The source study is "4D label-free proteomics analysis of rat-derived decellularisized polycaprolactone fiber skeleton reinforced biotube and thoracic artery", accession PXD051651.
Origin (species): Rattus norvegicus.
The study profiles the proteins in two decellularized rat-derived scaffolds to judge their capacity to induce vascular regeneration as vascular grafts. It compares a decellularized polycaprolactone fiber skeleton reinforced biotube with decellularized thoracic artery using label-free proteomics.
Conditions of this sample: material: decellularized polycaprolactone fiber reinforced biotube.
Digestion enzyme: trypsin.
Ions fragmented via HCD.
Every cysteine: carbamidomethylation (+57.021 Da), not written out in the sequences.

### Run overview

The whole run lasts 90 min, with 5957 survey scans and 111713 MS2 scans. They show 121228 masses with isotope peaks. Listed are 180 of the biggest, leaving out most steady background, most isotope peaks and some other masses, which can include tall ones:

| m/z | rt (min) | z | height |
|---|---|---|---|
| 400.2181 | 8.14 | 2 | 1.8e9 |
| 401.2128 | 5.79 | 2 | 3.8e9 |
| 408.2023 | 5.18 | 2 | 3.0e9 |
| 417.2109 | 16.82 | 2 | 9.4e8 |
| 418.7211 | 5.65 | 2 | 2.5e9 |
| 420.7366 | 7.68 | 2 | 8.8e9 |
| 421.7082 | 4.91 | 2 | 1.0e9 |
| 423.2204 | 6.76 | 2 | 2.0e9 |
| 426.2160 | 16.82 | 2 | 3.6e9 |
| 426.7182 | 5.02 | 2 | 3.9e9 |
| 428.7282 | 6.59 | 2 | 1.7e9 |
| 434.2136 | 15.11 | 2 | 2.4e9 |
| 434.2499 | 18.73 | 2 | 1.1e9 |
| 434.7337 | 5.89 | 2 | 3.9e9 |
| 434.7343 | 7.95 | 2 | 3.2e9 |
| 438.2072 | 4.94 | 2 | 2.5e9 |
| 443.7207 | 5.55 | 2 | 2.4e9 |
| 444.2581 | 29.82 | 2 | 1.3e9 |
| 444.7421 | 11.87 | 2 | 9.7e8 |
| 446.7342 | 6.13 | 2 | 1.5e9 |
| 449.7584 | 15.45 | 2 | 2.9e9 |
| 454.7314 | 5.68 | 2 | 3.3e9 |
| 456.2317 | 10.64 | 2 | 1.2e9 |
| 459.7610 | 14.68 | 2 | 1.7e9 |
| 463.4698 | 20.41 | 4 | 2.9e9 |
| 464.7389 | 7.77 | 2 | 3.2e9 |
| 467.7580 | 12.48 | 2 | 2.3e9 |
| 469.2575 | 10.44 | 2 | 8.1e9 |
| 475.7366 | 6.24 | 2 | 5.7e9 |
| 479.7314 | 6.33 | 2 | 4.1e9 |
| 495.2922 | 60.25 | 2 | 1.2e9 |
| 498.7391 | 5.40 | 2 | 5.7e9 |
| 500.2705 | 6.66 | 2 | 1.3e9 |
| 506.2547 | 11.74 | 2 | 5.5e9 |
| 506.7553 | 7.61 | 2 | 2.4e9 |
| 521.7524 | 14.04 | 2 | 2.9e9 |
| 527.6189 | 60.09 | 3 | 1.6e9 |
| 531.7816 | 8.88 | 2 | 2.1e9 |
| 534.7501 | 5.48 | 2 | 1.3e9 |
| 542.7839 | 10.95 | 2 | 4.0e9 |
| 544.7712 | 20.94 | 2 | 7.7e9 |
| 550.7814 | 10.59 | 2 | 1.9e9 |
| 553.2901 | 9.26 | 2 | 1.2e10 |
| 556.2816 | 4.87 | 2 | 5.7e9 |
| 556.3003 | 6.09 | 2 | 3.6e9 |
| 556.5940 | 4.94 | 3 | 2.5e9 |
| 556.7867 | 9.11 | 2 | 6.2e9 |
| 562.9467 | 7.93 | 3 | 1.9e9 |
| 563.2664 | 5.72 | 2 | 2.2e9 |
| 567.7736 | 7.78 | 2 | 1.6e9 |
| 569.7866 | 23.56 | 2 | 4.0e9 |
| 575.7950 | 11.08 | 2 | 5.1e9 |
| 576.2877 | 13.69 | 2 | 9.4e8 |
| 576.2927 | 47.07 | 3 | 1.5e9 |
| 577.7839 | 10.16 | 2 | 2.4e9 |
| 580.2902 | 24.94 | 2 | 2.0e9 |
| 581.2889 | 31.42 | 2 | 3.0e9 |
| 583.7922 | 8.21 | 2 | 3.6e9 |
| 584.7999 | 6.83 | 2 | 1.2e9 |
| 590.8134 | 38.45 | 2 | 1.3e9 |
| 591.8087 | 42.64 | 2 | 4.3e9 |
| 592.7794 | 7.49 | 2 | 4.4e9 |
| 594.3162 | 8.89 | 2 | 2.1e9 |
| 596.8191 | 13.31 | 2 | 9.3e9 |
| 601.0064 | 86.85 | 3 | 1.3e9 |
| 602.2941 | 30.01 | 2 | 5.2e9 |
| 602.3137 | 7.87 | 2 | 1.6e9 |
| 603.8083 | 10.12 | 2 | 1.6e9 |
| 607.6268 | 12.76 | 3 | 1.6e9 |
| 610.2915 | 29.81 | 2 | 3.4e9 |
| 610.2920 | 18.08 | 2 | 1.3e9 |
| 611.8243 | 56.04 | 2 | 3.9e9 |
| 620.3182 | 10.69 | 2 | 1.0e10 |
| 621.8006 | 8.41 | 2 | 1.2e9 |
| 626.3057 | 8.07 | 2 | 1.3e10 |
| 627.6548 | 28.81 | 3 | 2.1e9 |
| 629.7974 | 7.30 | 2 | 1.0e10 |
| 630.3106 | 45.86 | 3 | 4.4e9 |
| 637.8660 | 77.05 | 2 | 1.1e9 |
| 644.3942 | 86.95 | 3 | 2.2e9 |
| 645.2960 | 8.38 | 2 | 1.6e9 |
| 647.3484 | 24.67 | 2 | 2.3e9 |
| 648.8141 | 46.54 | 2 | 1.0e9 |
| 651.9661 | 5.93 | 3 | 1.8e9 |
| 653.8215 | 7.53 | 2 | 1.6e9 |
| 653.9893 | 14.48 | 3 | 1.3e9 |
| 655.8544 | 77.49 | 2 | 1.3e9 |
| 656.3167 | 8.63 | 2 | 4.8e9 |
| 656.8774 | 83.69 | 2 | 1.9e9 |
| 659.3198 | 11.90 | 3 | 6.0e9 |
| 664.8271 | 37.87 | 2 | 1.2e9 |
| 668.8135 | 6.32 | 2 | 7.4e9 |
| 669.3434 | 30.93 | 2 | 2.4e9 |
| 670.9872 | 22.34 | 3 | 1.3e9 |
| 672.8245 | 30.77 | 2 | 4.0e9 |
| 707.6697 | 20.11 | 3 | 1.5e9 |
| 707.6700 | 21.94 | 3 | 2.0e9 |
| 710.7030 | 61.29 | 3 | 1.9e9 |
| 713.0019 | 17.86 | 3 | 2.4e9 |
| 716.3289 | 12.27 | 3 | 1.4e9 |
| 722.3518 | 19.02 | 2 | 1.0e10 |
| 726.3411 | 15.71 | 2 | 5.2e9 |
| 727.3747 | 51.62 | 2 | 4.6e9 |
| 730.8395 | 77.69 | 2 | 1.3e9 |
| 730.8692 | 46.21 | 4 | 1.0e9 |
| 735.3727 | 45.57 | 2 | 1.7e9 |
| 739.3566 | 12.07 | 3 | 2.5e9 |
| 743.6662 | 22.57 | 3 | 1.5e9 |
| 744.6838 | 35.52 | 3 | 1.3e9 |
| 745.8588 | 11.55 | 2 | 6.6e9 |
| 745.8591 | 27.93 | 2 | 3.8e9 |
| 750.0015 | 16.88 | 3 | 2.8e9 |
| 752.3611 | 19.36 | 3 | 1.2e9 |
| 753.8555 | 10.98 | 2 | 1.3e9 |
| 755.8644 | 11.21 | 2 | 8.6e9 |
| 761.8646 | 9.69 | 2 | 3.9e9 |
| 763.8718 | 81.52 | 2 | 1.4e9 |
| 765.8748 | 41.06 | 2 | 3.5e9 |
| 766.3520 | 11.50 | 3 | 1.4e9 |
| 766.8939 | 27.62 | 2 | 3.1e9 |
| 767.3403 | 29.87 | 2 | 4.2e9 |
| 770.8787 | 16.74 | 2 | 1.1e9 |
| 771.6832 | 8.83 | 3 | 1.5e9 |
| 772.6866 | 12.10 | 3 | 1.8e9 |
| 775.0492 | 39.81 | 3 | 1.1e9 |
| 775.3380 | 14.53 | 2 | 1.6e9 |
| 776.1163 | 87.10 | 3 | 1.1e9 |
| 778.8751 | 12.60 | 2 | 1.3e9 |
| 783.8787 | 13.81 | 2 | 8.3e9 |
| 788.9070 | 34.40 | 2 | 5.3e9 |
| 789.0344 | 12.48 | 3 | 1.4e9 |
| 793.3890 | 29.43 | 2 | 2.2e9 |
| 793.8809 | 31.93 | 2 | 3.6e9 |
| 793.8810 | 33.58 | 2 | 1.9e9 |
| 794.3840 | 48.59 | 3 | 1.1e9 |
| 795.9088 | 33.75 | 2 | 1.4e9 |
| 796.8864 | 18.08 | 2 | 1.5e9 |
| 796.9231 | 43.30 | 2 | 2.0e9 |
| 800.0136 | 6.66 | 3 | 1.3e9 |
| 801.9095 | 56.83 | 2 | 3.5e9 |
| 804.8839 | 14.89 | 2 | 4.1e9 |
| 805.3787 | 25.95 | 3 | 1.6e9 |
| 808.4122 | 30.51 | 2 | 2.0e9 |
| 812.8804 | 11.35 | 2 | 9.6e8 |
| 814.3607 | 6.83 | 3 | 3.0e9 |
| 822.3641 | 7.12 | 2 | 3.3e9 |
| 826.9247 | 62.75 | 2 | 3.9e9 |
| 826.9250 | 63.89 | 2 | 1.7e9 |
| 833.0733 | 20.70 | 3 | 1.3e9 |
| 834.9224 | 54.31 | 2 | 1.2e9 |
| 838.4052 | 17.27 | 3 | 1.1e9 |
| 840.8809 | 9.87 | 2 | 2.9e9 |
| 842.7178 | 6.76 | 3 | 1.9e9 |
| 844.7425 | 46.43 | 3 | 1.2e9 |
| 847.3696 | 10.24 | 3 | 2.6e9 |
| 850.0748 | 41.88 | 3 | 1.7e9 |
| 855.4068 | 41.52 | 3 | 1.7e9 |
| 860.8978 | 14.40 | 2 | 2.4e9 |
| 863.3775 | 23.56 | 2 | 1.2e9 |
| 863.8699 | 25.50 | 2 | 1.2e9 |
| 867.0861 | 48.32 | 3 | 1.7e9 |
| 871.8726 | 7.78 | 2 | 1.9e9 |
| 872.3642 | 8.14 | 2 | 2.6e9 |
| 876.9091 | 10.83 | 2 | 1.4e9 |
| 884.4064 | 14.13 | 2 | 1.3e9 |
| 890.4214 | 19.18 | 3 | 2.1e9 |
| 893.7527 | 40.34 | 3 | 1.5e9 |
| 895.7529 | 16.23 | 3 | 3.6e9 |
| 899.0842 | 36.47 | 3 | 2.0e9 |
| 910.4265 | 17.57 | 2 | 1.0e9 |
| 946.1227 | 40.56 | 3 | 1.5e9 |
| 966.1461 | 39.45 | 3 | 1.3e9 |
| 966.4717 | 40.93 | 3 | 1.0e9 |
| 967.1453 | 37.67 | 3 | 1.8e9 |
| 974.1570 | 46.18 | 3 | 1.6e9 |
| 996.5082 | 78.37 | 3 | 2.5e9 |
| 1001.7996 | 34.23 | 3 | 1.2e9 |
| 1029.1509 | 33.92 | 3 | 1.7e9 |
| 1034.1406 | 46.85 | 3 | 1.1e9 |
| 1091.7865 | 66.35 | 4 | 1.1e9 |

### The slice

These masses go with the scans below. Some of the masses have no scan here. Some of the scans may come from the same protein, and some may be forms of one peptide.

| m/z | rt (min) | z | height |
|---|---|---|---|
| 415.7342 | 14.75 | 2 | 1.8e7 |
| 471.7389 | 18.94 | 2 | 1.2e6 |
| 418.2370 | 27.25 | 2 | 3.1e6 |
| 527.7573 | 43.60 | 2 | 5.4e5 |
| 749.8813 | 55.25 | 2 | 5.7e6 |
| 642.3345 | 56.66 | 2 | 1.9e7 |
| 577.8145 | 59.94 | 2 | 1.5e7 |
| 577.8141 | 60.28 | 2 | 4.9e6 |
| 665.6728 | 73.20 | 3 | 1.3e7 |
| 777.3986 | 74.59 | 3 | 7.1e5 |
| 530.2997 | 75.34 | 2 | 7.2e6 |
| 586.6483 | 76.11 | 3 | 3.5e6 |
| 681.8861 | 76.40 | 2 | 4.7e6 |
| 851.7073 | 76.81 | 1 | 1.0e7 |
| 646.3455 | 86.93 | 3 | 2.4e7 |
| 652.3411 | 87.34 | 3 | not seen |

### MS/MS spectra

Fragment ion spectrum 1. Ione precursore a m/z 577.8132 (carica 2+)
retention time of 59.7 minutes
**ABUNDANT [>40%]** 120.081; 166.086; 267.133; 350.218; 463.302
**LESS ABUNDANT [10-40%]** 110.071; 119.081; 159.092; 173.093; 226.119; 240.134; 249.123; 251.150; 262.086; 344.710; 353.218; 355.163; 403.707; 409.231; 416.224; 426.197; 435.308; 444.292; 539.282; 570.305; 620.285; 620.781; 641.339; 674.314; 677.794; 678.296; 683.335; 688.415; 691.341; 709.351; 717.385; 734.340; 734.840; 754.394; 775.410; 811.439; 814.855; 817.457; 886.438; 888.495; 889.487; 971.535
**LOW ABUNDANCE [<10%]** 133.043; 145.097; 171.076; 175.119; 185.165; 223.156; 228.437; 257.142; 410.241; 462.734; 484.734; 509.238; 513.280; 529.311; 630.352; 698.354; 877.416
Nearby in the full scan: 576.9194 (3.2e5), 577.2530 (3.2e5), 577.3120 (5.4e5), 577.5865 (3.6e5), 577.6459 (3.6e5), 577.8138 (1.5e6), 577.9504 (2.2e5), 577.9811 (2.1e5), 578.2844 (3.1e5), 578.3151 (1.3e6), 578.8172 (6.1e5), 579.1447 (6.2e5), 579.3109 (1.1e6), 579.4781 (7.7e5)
Top candidate: VLHIPQEATF
Confidence: 99%
Source protein: Macrophage mannose receptor 1 (Mrc1, D3ZD31)
What each peak is:
110.071 imm H
120.081 imm F
145.097 int. AT-CO
166.086 y1
173.093 int. AT
185.165 a2
223.156 int. LH-CO
226.119 int. PQ
249.123 y2-H2O
251.150 int. LH
267.133 y2
344.710 b6^2+
350.218 b3
355.163 int. PQE
409.231 b7^2+
426.197 int. PQEA
435.308 a4
462.734 y8-H2O^2+
463.302 b4
674.314 y6-H2O
688.415 b6
817.457 b7
888.495 b8
971.535 b9-H2O

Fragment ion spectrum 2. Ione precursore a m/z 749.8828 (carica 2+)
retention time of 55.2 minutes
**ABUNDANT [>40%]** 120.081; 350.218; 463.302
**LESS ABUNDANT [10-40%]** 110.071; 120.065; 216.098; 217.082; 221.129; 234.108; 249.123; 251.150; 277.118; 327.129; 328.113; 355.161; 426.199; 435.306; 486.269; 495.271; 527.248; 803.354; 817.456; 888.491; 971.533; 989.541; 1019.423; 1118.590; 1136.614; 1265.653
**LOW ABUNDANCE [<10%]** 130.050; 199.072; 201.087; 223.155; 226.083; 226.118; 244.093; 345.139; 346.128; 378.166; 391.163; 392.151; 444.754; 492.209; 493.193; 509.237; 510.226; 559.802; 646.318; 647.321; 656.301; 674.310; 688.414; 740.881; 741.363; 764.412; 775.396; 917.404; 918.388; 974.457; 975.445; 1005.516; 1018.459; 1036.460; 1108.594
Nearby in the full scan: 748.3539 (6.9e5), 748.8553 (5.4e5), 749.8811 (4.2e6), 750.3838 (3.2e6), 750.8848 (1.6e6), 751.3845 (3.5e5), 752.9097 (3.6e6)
Against scan 1, this peptide measures about 344.14 Da heavier. The peaks in common include scan 1's b3, b4, b6, b7 and b8.
Top candidate: VLHIPQEATFENT
Confidence: 99%
Source protein: Macrophage mannose receptor 1 (Mrc1, D3ZD31)
What each peak is:
110.071 imm H
120.065 y1
120.081 imm F
201.087 int. EA
216.098 y2-H2O
217.082 y2-NH3
221.129 int. TF-CO
223.155 int. LH-CO
226.083 int. EN-H2O
226.118 int. PQ
234.108 y2
244.093 int. EN
249.123 int. TF
251.150 int. LH
277.118 int. FE
345.139 y3-H2O
346.128 y3-NH3
350.218 b3
355.161 int. PQE
378.166 int. TFE
391.163 int. FEN
426.199 int. PQEA
435.306 a4
444.754 b8^2+
463.302 b4
486.269 b9-H2O^2+
492.209 y4-H2O
493.193 y4-NH3
495.271 b9^2+
527.248 int. PQEAT
559.802 b10-H2O^2+
674.310 int. PQEATF
688.414 b6
740.881 prec-H2O^2+
741.363 prec-NH3^2+
817.456 b7
888.491 b8
971.533 b9-H2O
989.541 b9
1019.423 y9-NH3
1036.460 y9
1118.590 b10-H2O
1136.614 b10
1265.653 b11

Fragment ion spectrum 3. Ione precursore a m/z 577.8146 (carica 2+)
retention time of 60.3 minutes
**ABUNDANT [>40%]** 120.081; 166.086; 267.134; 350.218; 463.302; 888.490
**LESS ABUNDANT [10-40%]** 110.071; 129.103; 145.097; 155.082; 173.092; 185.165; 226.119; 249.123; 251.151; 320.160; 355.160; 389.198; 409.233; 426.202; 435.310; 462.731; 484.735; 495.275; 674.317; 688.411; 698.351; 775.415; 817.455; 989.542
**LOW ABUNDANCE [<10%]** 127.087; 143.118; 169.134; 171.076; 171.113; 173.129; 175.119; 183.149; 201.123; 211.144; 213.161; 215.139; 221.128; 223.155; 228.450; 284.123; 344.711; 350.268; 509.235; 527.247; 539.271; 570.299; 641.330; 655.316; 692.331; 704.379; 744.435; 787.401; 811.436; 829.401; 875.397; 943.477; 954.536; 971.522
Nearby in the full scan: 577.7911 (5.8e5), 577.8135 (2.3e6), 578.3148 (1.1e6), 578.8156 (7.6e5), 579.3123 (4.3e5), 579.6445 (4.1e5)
Same precursor as scan 1. Recurring here: scan 1's b4, b6, b6^2+, b7, b7^2+, b8, y1 and y2.
Top candidate: VLHIPQEATF
Confidence: 99%
Source protein: Macrophage mannose receptor 1 (Mrc1, D3ZD31)
What each peak is:
110.071 imm H
120.081 imm F
145.097 int. AT-CO
155.082 int. AT-H2O
166.086 y1
173.092 int. AT
183.149 int. IP-CO
185.165 a2
211.144 int. IP
213.161 b2
223.155 int. LH-CO
226.119 int. PQ
249.123 y2-H2O
251.151 int. LH
267.134 y2
320.160 y3-H2O
344.711 b6^2+
350.218 b3
355.160 int. PQE
409.233 b7^2+
435.310 a4
462.731 y8-H2O^2+
463.302 b4
495.275 b9^2+
527.247 int. PQEAT
674.317 y6-H2O
688.411 b6
692.331 y6
787.401 y7-H2O
817.455 b7
888.490 b8
971.522 b9-H2O
989.542 b9

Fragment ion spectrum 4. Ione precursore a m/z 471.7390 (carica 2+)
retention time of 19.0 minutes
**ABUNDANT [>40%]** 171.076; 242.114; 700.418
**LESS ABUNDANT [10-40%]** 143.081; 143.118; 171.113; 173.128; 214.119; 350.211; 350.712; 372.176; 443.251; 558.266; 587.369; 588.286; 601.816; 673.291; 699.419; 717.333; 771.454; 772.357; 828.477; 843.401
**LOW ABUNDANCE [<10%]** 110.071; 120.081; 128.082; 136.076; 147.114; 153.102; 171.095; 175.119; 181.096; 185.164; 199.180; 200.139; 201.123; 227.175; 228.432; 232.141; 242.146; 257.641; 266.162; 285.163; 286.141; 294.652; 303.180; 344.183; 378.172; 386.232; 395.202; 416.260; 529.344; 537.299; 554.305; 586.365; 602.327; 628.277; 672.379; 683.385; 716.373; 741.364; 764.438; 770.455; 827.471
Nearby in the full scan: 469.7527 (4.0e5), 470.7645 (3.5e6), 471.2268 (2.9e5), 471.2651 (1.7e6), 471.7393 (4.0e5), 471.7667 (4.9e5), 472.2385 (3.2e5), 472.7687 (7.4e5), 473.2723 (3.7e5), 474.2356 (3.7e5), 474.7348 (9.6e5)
Top candidate: VAVDYYGR
Confidence: 99%
Source protein: Reversion-inducing-cysteine-rich protein with kazal motifs (Reck, A0A8I5ZRL0)
What each peak is:
136.076 imm Y
143.118 a2
153.102 b2-H2O
171.113 b2
175.119 y1
232.141 y2
286.141 int. AVD
378.172 y3-NH3
395.202 y3
558.266 y4
673.291 y5
772.357 y6
843.401 y7

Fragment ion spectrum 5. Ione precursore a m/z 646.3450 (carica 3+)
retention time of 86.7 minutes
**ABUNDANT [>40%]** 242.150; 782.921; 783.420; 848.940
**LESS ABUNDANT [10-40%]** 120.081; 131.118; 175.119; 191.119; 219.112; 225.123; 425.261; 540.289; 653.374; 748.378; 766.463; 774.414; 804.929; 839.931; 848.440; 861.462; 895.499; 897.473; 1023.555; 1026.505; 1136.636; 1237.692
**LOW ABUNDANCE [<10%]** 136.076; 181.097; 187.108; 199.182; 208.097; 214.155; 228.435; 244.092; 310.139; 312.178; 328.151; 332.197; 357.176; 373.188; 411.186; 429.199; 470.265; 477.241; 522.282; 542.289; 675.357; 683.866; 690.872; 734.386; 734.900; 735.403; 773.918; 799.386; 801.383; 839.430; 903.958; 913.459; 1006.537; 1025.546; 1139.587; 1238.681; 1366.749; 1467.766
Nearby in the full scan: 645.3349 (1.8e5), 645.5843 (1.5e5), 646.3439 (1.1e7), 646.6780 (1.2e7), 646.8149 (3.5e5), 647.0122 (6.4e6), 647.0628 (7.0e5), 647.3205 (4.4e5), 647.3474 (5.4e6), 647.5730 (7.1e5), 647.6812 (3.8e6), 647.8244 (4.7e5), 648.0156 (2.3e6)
Top candidate: IQMPTETLQELLDLHR
Confidence: 99%
Source protein: Guanylate-binding protein 2 (Gbp2, Q63663)
What each peak is:
175.119 y1
214.155 a2
225.123 b2-NH3
242.150 b2
310.139 int. PTE-H2O
312.178 y2
328.151 int. PTE
373.188 b3
425.261 y3
429.199 int. PTET
522.282 y4-H2O
540.289 y4
653.374 y5
675.357 y11-NH3^2+
683.866 y11^2+
734.386 y12^2+
766.463 y6
773.918 y13-H2O^2+
774.414 y13-NH3^2+
782.921 y13^2+
783.420 y13^2+ isotope
801.383 b7
839.430 y14-H2O^2+
839.931 y14-NH3^2+
848.440 y14^2+
848.940 y14^2+ isotope
895.499 y7
903.958 y15-NH3^2+
1006.537 y8-NH3
1023.555 y8
1136.636 y9
1237.692 y10
1366.749 y11
1467.766 y12

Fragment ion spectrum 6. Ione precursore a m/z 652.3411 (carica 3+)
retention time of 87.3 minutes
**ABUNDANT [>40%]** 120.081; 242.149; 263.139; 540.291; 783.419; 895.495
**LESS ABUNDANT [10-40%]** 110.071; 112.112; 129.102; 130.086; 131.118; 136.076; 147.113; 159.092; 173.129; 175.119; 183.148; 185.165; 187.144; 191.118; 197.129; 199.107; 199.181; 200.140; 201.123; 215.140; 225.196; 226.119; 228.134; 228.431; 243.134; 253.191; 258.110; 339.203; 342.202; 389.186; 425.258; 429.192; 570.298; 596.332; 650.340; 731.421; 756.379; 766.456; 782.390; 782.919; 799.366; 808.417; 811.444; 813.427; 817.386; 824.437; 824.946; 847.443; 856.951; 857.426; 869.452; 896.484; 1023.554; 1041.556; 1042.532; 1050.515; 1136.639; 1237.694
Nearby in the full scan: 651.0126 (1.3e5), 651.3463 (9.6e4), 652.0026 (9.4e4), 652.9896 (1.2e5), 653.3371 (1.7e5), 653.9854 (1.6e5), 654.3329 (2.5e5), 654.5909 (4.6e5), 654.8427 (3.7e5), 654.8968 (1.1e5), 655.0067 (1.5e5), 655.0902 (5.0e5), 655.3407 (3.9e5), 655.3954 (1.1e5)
Top candidate: IQM(+15.99)PTETLQELLDLHR at M+2
Confidence: 99%
Source protein: Guanylate-binding protein 2 (Gbp2, Q63663)
What each peak is:
110.071 imm H
175.119 y1
242.149 b2
342.202 int. LLD
389.186 b3
425.258 y3
540.291 y4
766.456 y6
782.919 y13^2+
783.419 y13^2+ isotope
799.366 b7-H2O
817.386 b7
847.443 y14-H2O^2+
895.495 y7
1023.554 y8
1136.639 y9
1237.694 y10

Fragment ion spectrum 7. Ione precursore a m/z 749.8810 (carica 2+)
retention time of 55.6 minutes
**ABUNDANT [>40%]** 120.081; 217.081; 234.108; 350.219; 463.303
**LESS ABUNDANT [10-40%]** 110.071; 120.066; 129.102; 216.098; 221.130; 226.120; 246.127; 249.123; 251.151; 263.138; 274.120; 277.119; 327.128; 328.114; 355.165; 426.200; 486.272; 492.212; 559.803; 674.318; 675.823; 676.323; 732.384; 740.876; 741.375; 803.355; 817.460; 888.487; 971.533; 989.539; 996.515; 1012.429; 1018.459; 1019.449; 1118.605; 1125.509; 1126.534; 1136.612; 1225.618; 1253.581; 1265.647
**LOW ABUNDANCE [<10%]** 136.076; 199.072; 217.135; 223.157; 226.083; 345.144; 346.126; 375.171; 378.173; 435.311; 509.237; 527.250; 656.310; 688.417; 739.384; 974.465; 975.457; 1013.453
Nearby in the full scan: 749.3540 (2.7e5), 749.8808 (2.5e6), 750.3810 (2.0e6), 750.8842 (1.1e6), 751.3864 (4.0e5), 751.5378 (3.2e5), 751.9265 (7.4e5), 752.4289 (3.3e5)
The same precursor as scan 2 and at about the same time. The peaks in common include scan 2's b6, b7, b8, b9, b10, b11, y1 and y2.
Top candidate: VLHIPQEATFENT
Confidence: 99%
Source protein: Macrophage mannose receptor 1 (Mrc1, D3ZD31)
What each peak is:
110.071 imm H
120.066 y1
120.081 imm F
216.098 y2-H2O
217.081 y2-NH3
221.130 int. TF-CO
223.157 int. LH-CO
226.120 int. PQ
234.108 y2
249.123 int. TF
251.151 int. LH
277.119 int. FE
345.144 y3-H2O
346.126 y3-NH3
350.219 b3
426.200 int. PQEA
435.311 a4
463.303 b4
486.272 b9-H2O^2+
492.212 y4-H2O
527.250 int. PQEAT
559.803 b10-H2O^2+
674.318 int. PQEATF
688.417 b6
740.876 prec-H2O^2+
741.375 prec-NH3^2+
817.460 b7
888.487 b8
971.533 b9-H2O
989.539 b9
1018.459 y9-H2O
1019.449 y9-NH3
1118.605 b10-H2O
1136.612 b10
1265.647 b11

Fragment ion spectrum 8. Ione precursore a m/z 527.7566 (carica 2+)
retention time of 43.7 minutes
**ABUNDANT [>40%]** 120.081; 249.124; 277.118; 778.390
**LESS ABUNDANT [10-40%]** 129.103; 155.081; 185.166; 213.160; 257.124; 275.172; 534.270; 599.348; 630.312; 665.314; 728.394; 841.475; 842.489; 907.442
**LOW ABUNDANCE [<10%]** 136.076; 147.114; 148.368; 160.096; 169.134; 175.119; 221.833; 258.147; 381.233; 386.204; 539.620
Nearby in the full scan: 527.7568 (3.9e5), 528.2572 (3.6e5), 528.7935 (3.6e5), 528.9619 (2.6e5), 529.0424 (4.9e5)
Top candidate: FELMMQQK
Confidence: 99%
Source protein: Guanylate-binding protein 2 (Gbp2, Q63663)
What each peak is:
120.081 imm F
129.103 y1-H2O
147.114 y1
249.124 a2
257.124 int. QQ
258.147 y2-NH3
275.172 y2
277.118 b2
386.204 y3-NH3
534.270 y4
665.314 y5
778.390 y6
907.442 y7

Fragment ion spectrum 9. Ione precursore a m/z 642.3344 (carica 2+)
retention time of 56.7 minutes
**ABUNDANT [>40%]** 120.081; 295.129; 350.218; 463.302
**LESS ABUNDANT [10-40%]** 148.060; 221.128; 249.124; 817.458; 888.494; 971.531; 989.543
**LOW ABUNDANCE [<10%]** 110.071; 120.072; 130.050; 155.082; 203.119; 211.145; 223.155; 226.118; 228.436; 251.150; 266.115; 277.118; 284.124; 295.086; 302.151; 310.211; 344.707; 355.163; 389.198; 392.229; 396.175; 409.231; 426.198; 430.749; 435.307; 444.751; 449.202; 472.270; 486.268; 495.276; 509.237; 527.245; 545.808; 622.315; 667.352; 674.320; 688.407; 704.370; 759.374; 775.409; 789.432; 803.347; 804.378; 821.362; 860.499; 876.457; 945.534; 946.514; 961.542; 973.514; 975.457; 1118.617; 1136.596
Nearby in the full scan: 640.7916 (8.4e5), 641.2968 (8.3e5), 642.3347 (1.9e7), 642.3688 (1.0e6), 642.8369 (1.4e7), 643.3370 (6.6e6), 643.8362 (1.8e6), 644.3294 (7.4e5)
Relative to scan 3, the neutral mass is about 129.04 Da heavier. Recurring here: scan 3's b4, b6, b6^2+, b7, b7^2+, b8, b9 and b9^2+. Shifted by that mass: scan 3's y1 to 295.129 (y2 here), y2 to 396.175 (y3 here), y6 to 821.362 (y7 here).
Top candidate: VLHIPQEATFE
Confidence: 99%
Source protein: Macrophage mannose receptor 1 (Mrc1, D3ZD31)
What each peak is:
110.071 imm H
120.081 imm F
130.050 y1-H2O
148.060 y1
211.145 int. IP
221.128 int. TF-CO
223.155 int. LH-CO
226.118 int. PQ
249.124 int. TF
251.150 int. LH
277.118 y2-H2O
295.129 y2
344.707 b6^2+
350.218 b3
355.163 int. PQE
396.175 y3
409.231 b7^2+
426.198 int. PQEA
435.307 a4
444.751 b8^2+
449.202 y4-H2O
463.302 b4
486.268 b9-H2O^2+
495.276 b9^2+
527.245 int. PQEAT
688.407 b6
803.347 y7-H2O
817.458 b7
821.362 y7
860.499 a8
888.494 b8
961.542 a9
971.531 b9-H2O
989.543 b9
1136.596 b10

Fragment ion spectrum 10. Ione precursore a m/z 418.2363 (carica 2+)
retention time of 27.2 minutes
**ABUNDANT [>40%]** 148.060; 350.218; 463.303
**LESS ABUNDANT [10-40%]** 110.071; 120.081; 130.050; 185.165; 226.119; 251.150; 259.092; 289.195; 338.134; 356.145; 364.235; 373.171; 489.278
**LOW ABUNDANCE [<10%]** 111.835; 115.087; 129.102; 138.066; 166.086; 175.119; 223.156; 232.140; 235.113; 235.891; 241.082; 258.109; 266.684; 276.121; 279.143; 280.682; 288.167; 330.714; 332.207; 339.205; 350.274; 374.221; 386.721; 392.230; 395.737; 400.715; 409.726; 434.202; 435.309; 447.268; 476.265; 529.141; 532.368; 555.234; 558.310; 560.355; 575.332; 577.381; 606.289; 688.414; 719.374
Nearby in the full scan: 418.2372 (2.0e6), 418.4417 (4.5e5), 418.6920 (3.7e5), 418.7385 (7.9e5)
Against scan 1, this peptide measures about 319.15 Da lighter. The peaks in common include scan 1's b3, b4 and b6.
Top candidate: VLHIPQE
Confidence: 90%
Source protein: Macrophage mannose receptor 1 (Mrc1, D3ZD31)
What each peak is:
110.071 imm H
130.050 y1-H2O
148.060 y1
185.165 a2
223.156 int. LH-CO
226.119 int. PQ
251.150 int. LH
258.109 y2-H2O
259.092 y2-NH3
276.121 y2
280.682 b5^2+
332.207 b3-H2O
339.205 int. IPQ
350.218 b3
356.145 y3-NH3
364.235 int. LHI
373.171 y3
409.726 prec-NH3^2+
435.309 a4
463.303 b4
476.265 int. HIPQ
560.355 b5
606.289 y5-NH3
688.414 b6
719.374 y6-NH3

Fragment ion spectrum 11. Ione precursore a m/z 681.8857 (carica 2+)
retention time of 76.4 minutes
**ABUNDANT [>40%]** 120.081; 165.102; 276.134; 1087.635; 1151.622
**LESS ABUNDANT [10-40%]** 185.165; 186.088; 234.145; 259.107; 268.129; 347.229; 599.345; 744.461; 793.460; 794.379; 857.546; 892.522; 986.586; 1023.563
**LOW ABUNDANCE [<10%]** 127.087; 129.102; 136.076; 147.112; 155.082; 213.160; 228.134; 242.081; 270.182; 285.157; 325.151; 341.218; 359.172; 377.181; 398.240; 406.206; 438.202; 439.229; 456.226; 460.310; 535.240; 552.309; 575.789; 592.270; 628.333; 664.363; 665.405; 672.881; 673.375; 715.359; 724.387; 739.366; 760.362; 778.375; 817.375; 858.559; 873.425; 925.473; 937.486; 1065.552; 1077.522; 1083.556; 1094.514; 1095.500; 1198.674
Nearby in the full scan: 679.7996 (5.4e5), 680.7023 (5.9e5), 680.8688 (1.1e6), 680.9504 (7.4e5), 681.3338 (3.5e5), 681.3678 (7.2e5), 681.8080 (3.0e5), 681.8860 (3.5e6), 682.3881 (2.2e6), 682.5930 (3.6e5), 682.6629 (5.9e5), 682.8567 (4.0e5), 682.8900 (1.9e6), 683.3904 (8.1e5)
Top candidate: FQTELGNLLISK
Confidence: 99%
Source protein: Guanylate-binding protein 2 (Gbp2, Q63663)
What each peak is:
120.081 imm F
129.102 y1-H2O
147.112 y1
228.134 int. NL
234.145 y2
259.107 b2-NH3
276.134 b2
285.157 int. LGN
341.218 int. NLL
347.229 y3
359.172 b3-H2O
377.181 b3
398.240 int. LGNL
460.310 y4
599.345 y11-H2O^2+
672.881 prec-H2O^2+
673.375 prec-NH3^2+
744.461 y7
857.546 y8
986.586 y9
1087.635 y10
1198.674 y11-NH3

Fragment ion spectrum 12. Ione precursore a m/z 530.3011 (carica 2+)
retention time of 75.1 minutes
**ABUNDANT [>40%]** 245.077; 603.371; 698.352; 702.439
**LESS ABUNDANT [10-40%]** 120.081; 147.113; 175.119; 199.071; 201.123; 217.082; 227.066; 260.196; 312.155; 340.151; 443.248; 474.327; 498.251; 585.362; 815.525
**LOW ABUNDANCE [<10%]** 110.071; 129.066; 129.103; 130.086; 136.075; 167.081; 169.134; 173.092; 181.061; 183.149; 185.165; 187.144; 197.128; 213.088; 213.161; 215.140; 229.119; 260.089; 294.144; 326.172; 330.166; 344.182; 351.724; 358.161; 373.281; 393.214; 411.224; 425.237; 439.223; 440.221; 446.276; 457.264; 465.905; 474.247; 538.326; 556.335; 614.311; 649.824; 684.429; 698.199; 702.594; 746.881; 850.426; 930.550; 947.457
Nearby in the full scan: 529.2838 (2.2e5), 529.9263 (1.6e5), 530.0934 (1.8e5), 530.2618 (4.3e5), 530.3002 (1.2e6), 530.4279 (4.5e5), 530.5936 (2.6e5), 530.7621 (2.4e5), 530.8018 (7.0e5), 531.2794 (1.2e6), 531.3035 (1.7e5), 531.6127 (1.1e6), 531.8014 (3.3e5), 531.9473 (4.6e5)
Top candidate: EDIVETLLK
Confidence: 99%
Source protein: Guanylate-binding protein 2 (Gbp2, Q63663)
What each peak is:
129.103 y1-H2O
130.086 y1-NH3
147.113 y1
185.165 int. IV-CO
187.144 int. TL-CO
197.128 int. TL-H2O
201.123 int. DI-CO
213.161 int. IV
215.140 int. TL
217.082 a2
227.066 b2-H2O
229.119 int. DI
245.077 b2
260.196 y2
326.172 int. ETL-H2O
330.166 a3
340.151 b3-H2O
344.182 int. ETL
351.724 y6^2+
358.161 b3
373.281 y3
439.223 b4-H2O
443.248 int. IVET
457.264 y8-NH3^2+
474.327 y4
585.362 y5-H2O
603.371 y5
684.429 y6-H2O
702.439 y6
815.525 y7
930.550 y8

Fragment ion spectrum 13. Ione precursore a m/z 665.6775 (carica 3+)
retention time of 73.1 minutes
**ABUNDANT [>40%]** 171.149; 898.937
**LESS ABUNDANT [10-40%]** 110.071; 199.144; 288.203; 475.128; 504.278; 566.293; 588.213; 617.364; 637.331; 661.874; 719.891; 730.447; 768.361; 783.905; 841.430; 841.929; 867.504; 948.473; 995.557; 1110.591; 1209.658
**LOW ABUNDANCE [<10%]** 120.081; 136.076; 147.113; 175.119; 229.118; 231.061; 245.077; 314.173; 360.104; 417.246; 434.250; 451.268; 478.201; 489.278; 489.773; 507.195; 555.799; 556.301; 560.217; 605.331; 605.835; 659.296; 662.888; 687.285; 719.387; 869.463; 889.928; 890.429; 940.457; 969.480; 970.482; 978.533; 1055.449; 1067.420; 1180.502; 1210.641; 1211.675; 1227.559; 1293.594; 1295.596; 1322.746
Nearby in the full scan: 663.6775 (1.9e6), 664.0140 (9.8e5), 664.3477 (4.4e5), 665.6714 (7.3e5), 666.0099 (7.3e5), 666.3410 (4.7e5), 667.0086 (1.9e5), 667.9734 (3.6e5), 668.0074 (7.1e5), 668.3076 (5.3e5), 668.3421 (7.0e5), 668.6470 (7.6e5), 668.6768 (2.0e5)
Top candidate: VVDDEDLVDQHLISELR
Confidence: 90%
Source protein: Coiled-coil domain-containing protein 80 (Ccdc80, Q6QD51)
What each peak is:
110.071 imm H
171.149 a2
175.119 y1
199.144 b2
229.118 int. DL
231.061 int. DD
245.077 int. DE
288.203 y2
314.173 b3
360.104 int. DDE
417.246 y3
451.268 int. HLIS
475.128 int. DDED
489.278 y8-H2O^2+
489.773 y8-NH3^2+
504.278 y4
555.799 y9^2+
556.301 y9^2+ isotope
605.331 y10^2+
605.835 y10^2+ isotope
617.364 y5
661.874 y11^2+
719.387 y12^2+
719.891 y12^2+ isotope
730.447 y6
783.905 y13^2+
841.430 y14^2+
841.929 y14^2+ isotope
867.504 y7
889.928 y15-H2O^2+
890.429 y15-NH3^2+
898.937 y15^2+
948.473 y16^2+
978.533 y8-NH3
995.557 y8
1110.591 y9
1209.658 y10
1322.746 y11

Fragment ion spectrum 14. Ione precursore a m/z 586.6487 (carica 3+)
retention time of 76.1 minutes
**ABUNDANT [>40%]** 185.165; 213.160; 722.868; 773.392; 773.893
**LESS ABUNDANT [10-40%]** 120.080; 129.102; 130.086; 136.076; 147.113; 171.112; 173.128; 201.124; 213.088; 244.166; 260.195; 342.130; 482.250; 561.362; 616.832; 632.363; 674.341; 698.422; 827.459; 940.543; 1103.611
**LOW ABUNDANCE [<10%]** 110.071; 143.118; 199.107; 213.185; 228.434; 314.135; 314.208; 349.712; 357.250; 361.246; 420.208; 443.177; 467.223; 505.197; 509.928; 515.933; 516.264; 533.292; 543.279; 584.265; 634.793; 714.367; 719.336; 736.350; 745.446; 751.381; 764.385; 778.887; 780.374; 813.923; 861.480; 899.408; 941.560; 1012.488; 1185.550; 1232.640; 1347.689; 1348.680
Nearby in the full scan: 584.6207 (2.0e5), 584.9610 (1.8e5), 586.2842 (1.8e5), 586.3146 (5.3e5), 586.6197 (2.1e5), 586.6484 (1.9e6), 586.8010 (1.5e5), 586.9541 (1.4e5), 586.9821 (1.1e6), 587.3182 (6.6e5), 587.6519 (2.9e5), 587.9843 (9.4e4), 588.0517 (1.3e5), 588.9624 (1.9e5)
Top candidate: LVTPDEYLEHSLTLK
Confidence: 99%
Source protein: Guanylate-binding protein 2 (Gbp2, Q63663)
What each peak is:
110.071 imm H
129.102 y1-H2O
130.086 y1-NH3
136.076 imm Y
147.113 y1
171.112 int. TP-CO
173.128 int. VT-CO
185.165 a2
199.107 int. TP
201.124 int. VT
213.088 int. PD
213.160 b2
260.195 y2
314.135 int. TPD
314.208 b3
342.130 int. PDE
349.712 y6^2+
361.246 y3
443.177 int. TPDE
467.223 int. LEHS
482.250 y12^3+
515.933 y13^3+
516.264 y13^3+ isotope
561.362 y5
616.832 y10^2+
674.341 y11^2+
698.422 y6
714.367 y12-NH3^2+
722.868 y12^2+
764.385 y13-H2O^2+
773.392 y13^2+
773.893 y13^2+ isotope
813.923 y14-H2O^2+
827.459 y7
940.543 y8
1103.611 y9
1232.640 y10
1347.689 y11
Likely interfering peptide: IHEVPCYLIVLTDGK (3+), giving y4 420.208, y5 533.292, y6 632.363, y7 745.446, b7 899.408, b8 1012.488

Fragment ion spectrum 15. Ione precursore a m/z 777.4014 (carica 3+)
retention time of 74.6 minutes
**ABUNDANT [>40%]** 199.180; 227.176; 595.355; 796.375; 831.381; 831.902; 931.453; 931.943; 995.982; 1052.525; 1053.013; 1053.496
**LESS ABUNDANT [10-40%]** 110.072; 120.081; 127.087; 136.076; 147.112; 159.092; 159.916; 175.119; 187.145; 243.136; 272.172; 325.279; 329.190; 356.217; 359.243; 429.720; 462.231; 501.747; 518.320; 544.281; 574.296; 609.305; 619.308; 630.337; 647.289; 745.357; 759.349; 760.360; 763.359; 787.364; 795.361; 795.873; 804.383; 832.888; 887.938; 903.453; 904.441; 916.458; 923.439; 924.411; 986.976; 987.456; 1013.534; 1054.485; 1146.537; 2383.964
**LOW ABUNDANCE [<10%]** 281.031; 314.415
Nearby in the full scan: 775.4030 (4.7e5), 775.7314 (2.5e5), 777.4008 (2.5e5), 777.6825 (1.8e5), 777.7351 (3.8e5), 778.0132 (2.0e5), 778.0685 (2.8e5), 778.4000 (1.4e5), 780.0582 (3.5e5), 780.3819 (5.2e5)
Top candidate: LLIESLATMETDNRPELQEK
Confidence: 90%
Source protein: Ecm29 proteasome adaptor and scaffold (Ecpas, A0A8I6A123)
What each peak is:
147.112 y1
199.180 a2
227.176 b2
356.217 int. LIE
745.357 y12^2+
787.364 y13-NH3^2+
795.873 y13^2+
796.375 y13^2+ isotope
831.381 y14^2+
887.938 y15^2+
931.453 y16^2+
986.976 y17-H2O^2+
987.456 y17-NH3^2+
995.982 y17^2+
1013.534 y8
1052.525 y18^2+

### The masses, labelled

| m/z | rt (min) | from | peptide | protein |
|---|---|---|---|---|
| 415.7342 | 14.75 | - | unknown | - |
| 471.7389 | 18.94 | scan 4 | VAVDYYGR | Reck |
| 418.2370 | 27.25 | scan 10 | VLHIPQE | Mrc1 |
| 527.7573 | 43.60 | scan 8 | FELMMQQK | Gbp2 |
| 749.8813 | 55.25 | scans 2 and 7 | VLHIPQEATFENT | Mrc1 |
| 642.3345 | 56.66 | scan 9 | VLHIPQEATFE | Mrc1 |
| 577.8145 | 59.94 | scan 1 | VLHIPQEATF | Mrc1 |
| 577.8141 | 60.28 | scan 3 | VLHIPQEATF | Mrc1 |
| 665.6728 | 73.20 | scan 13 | VVDDEDLVDQHLISELR | Ccdc80 |
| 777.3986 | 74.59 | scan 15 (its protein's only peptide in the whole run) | LLIESLATMETDNRPELQEK | Ecpas (rests on one peptide) |
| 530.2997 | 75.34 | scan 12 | EDIVETLLK | Gbp2 |
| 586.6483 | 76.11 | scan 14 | LVTPDEYLEHSLTLK | Gbp2 |
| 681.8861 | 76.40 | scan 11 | FQTELGNLLISK | Gbp2 |
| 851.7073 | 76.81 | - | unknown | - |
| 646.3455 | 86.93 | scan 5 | IQMPTETLQELLDLHR | Gbp2 |
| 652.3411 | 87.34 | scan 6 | IQM(+15.99)PTETLQELLDLHR at M+2 | Gbp2 |

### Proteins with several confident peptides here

- Scans 1, 2, 3, 7, 9 and 10: 4 peptides of Macrophage mannose receptor 1 (Mrc1, D3ZD31). These scans cover residues 1422-1434 of its 1463 residues.
- Scans 5, 6, 8, 11, 12 and 14: 5 peptides of Guanylate-binding protein 2 (Gbp2, Q63663). These scans cover residues 193-207, 341-356, 378-389, 467-475 and 511-518 of its 589 residues.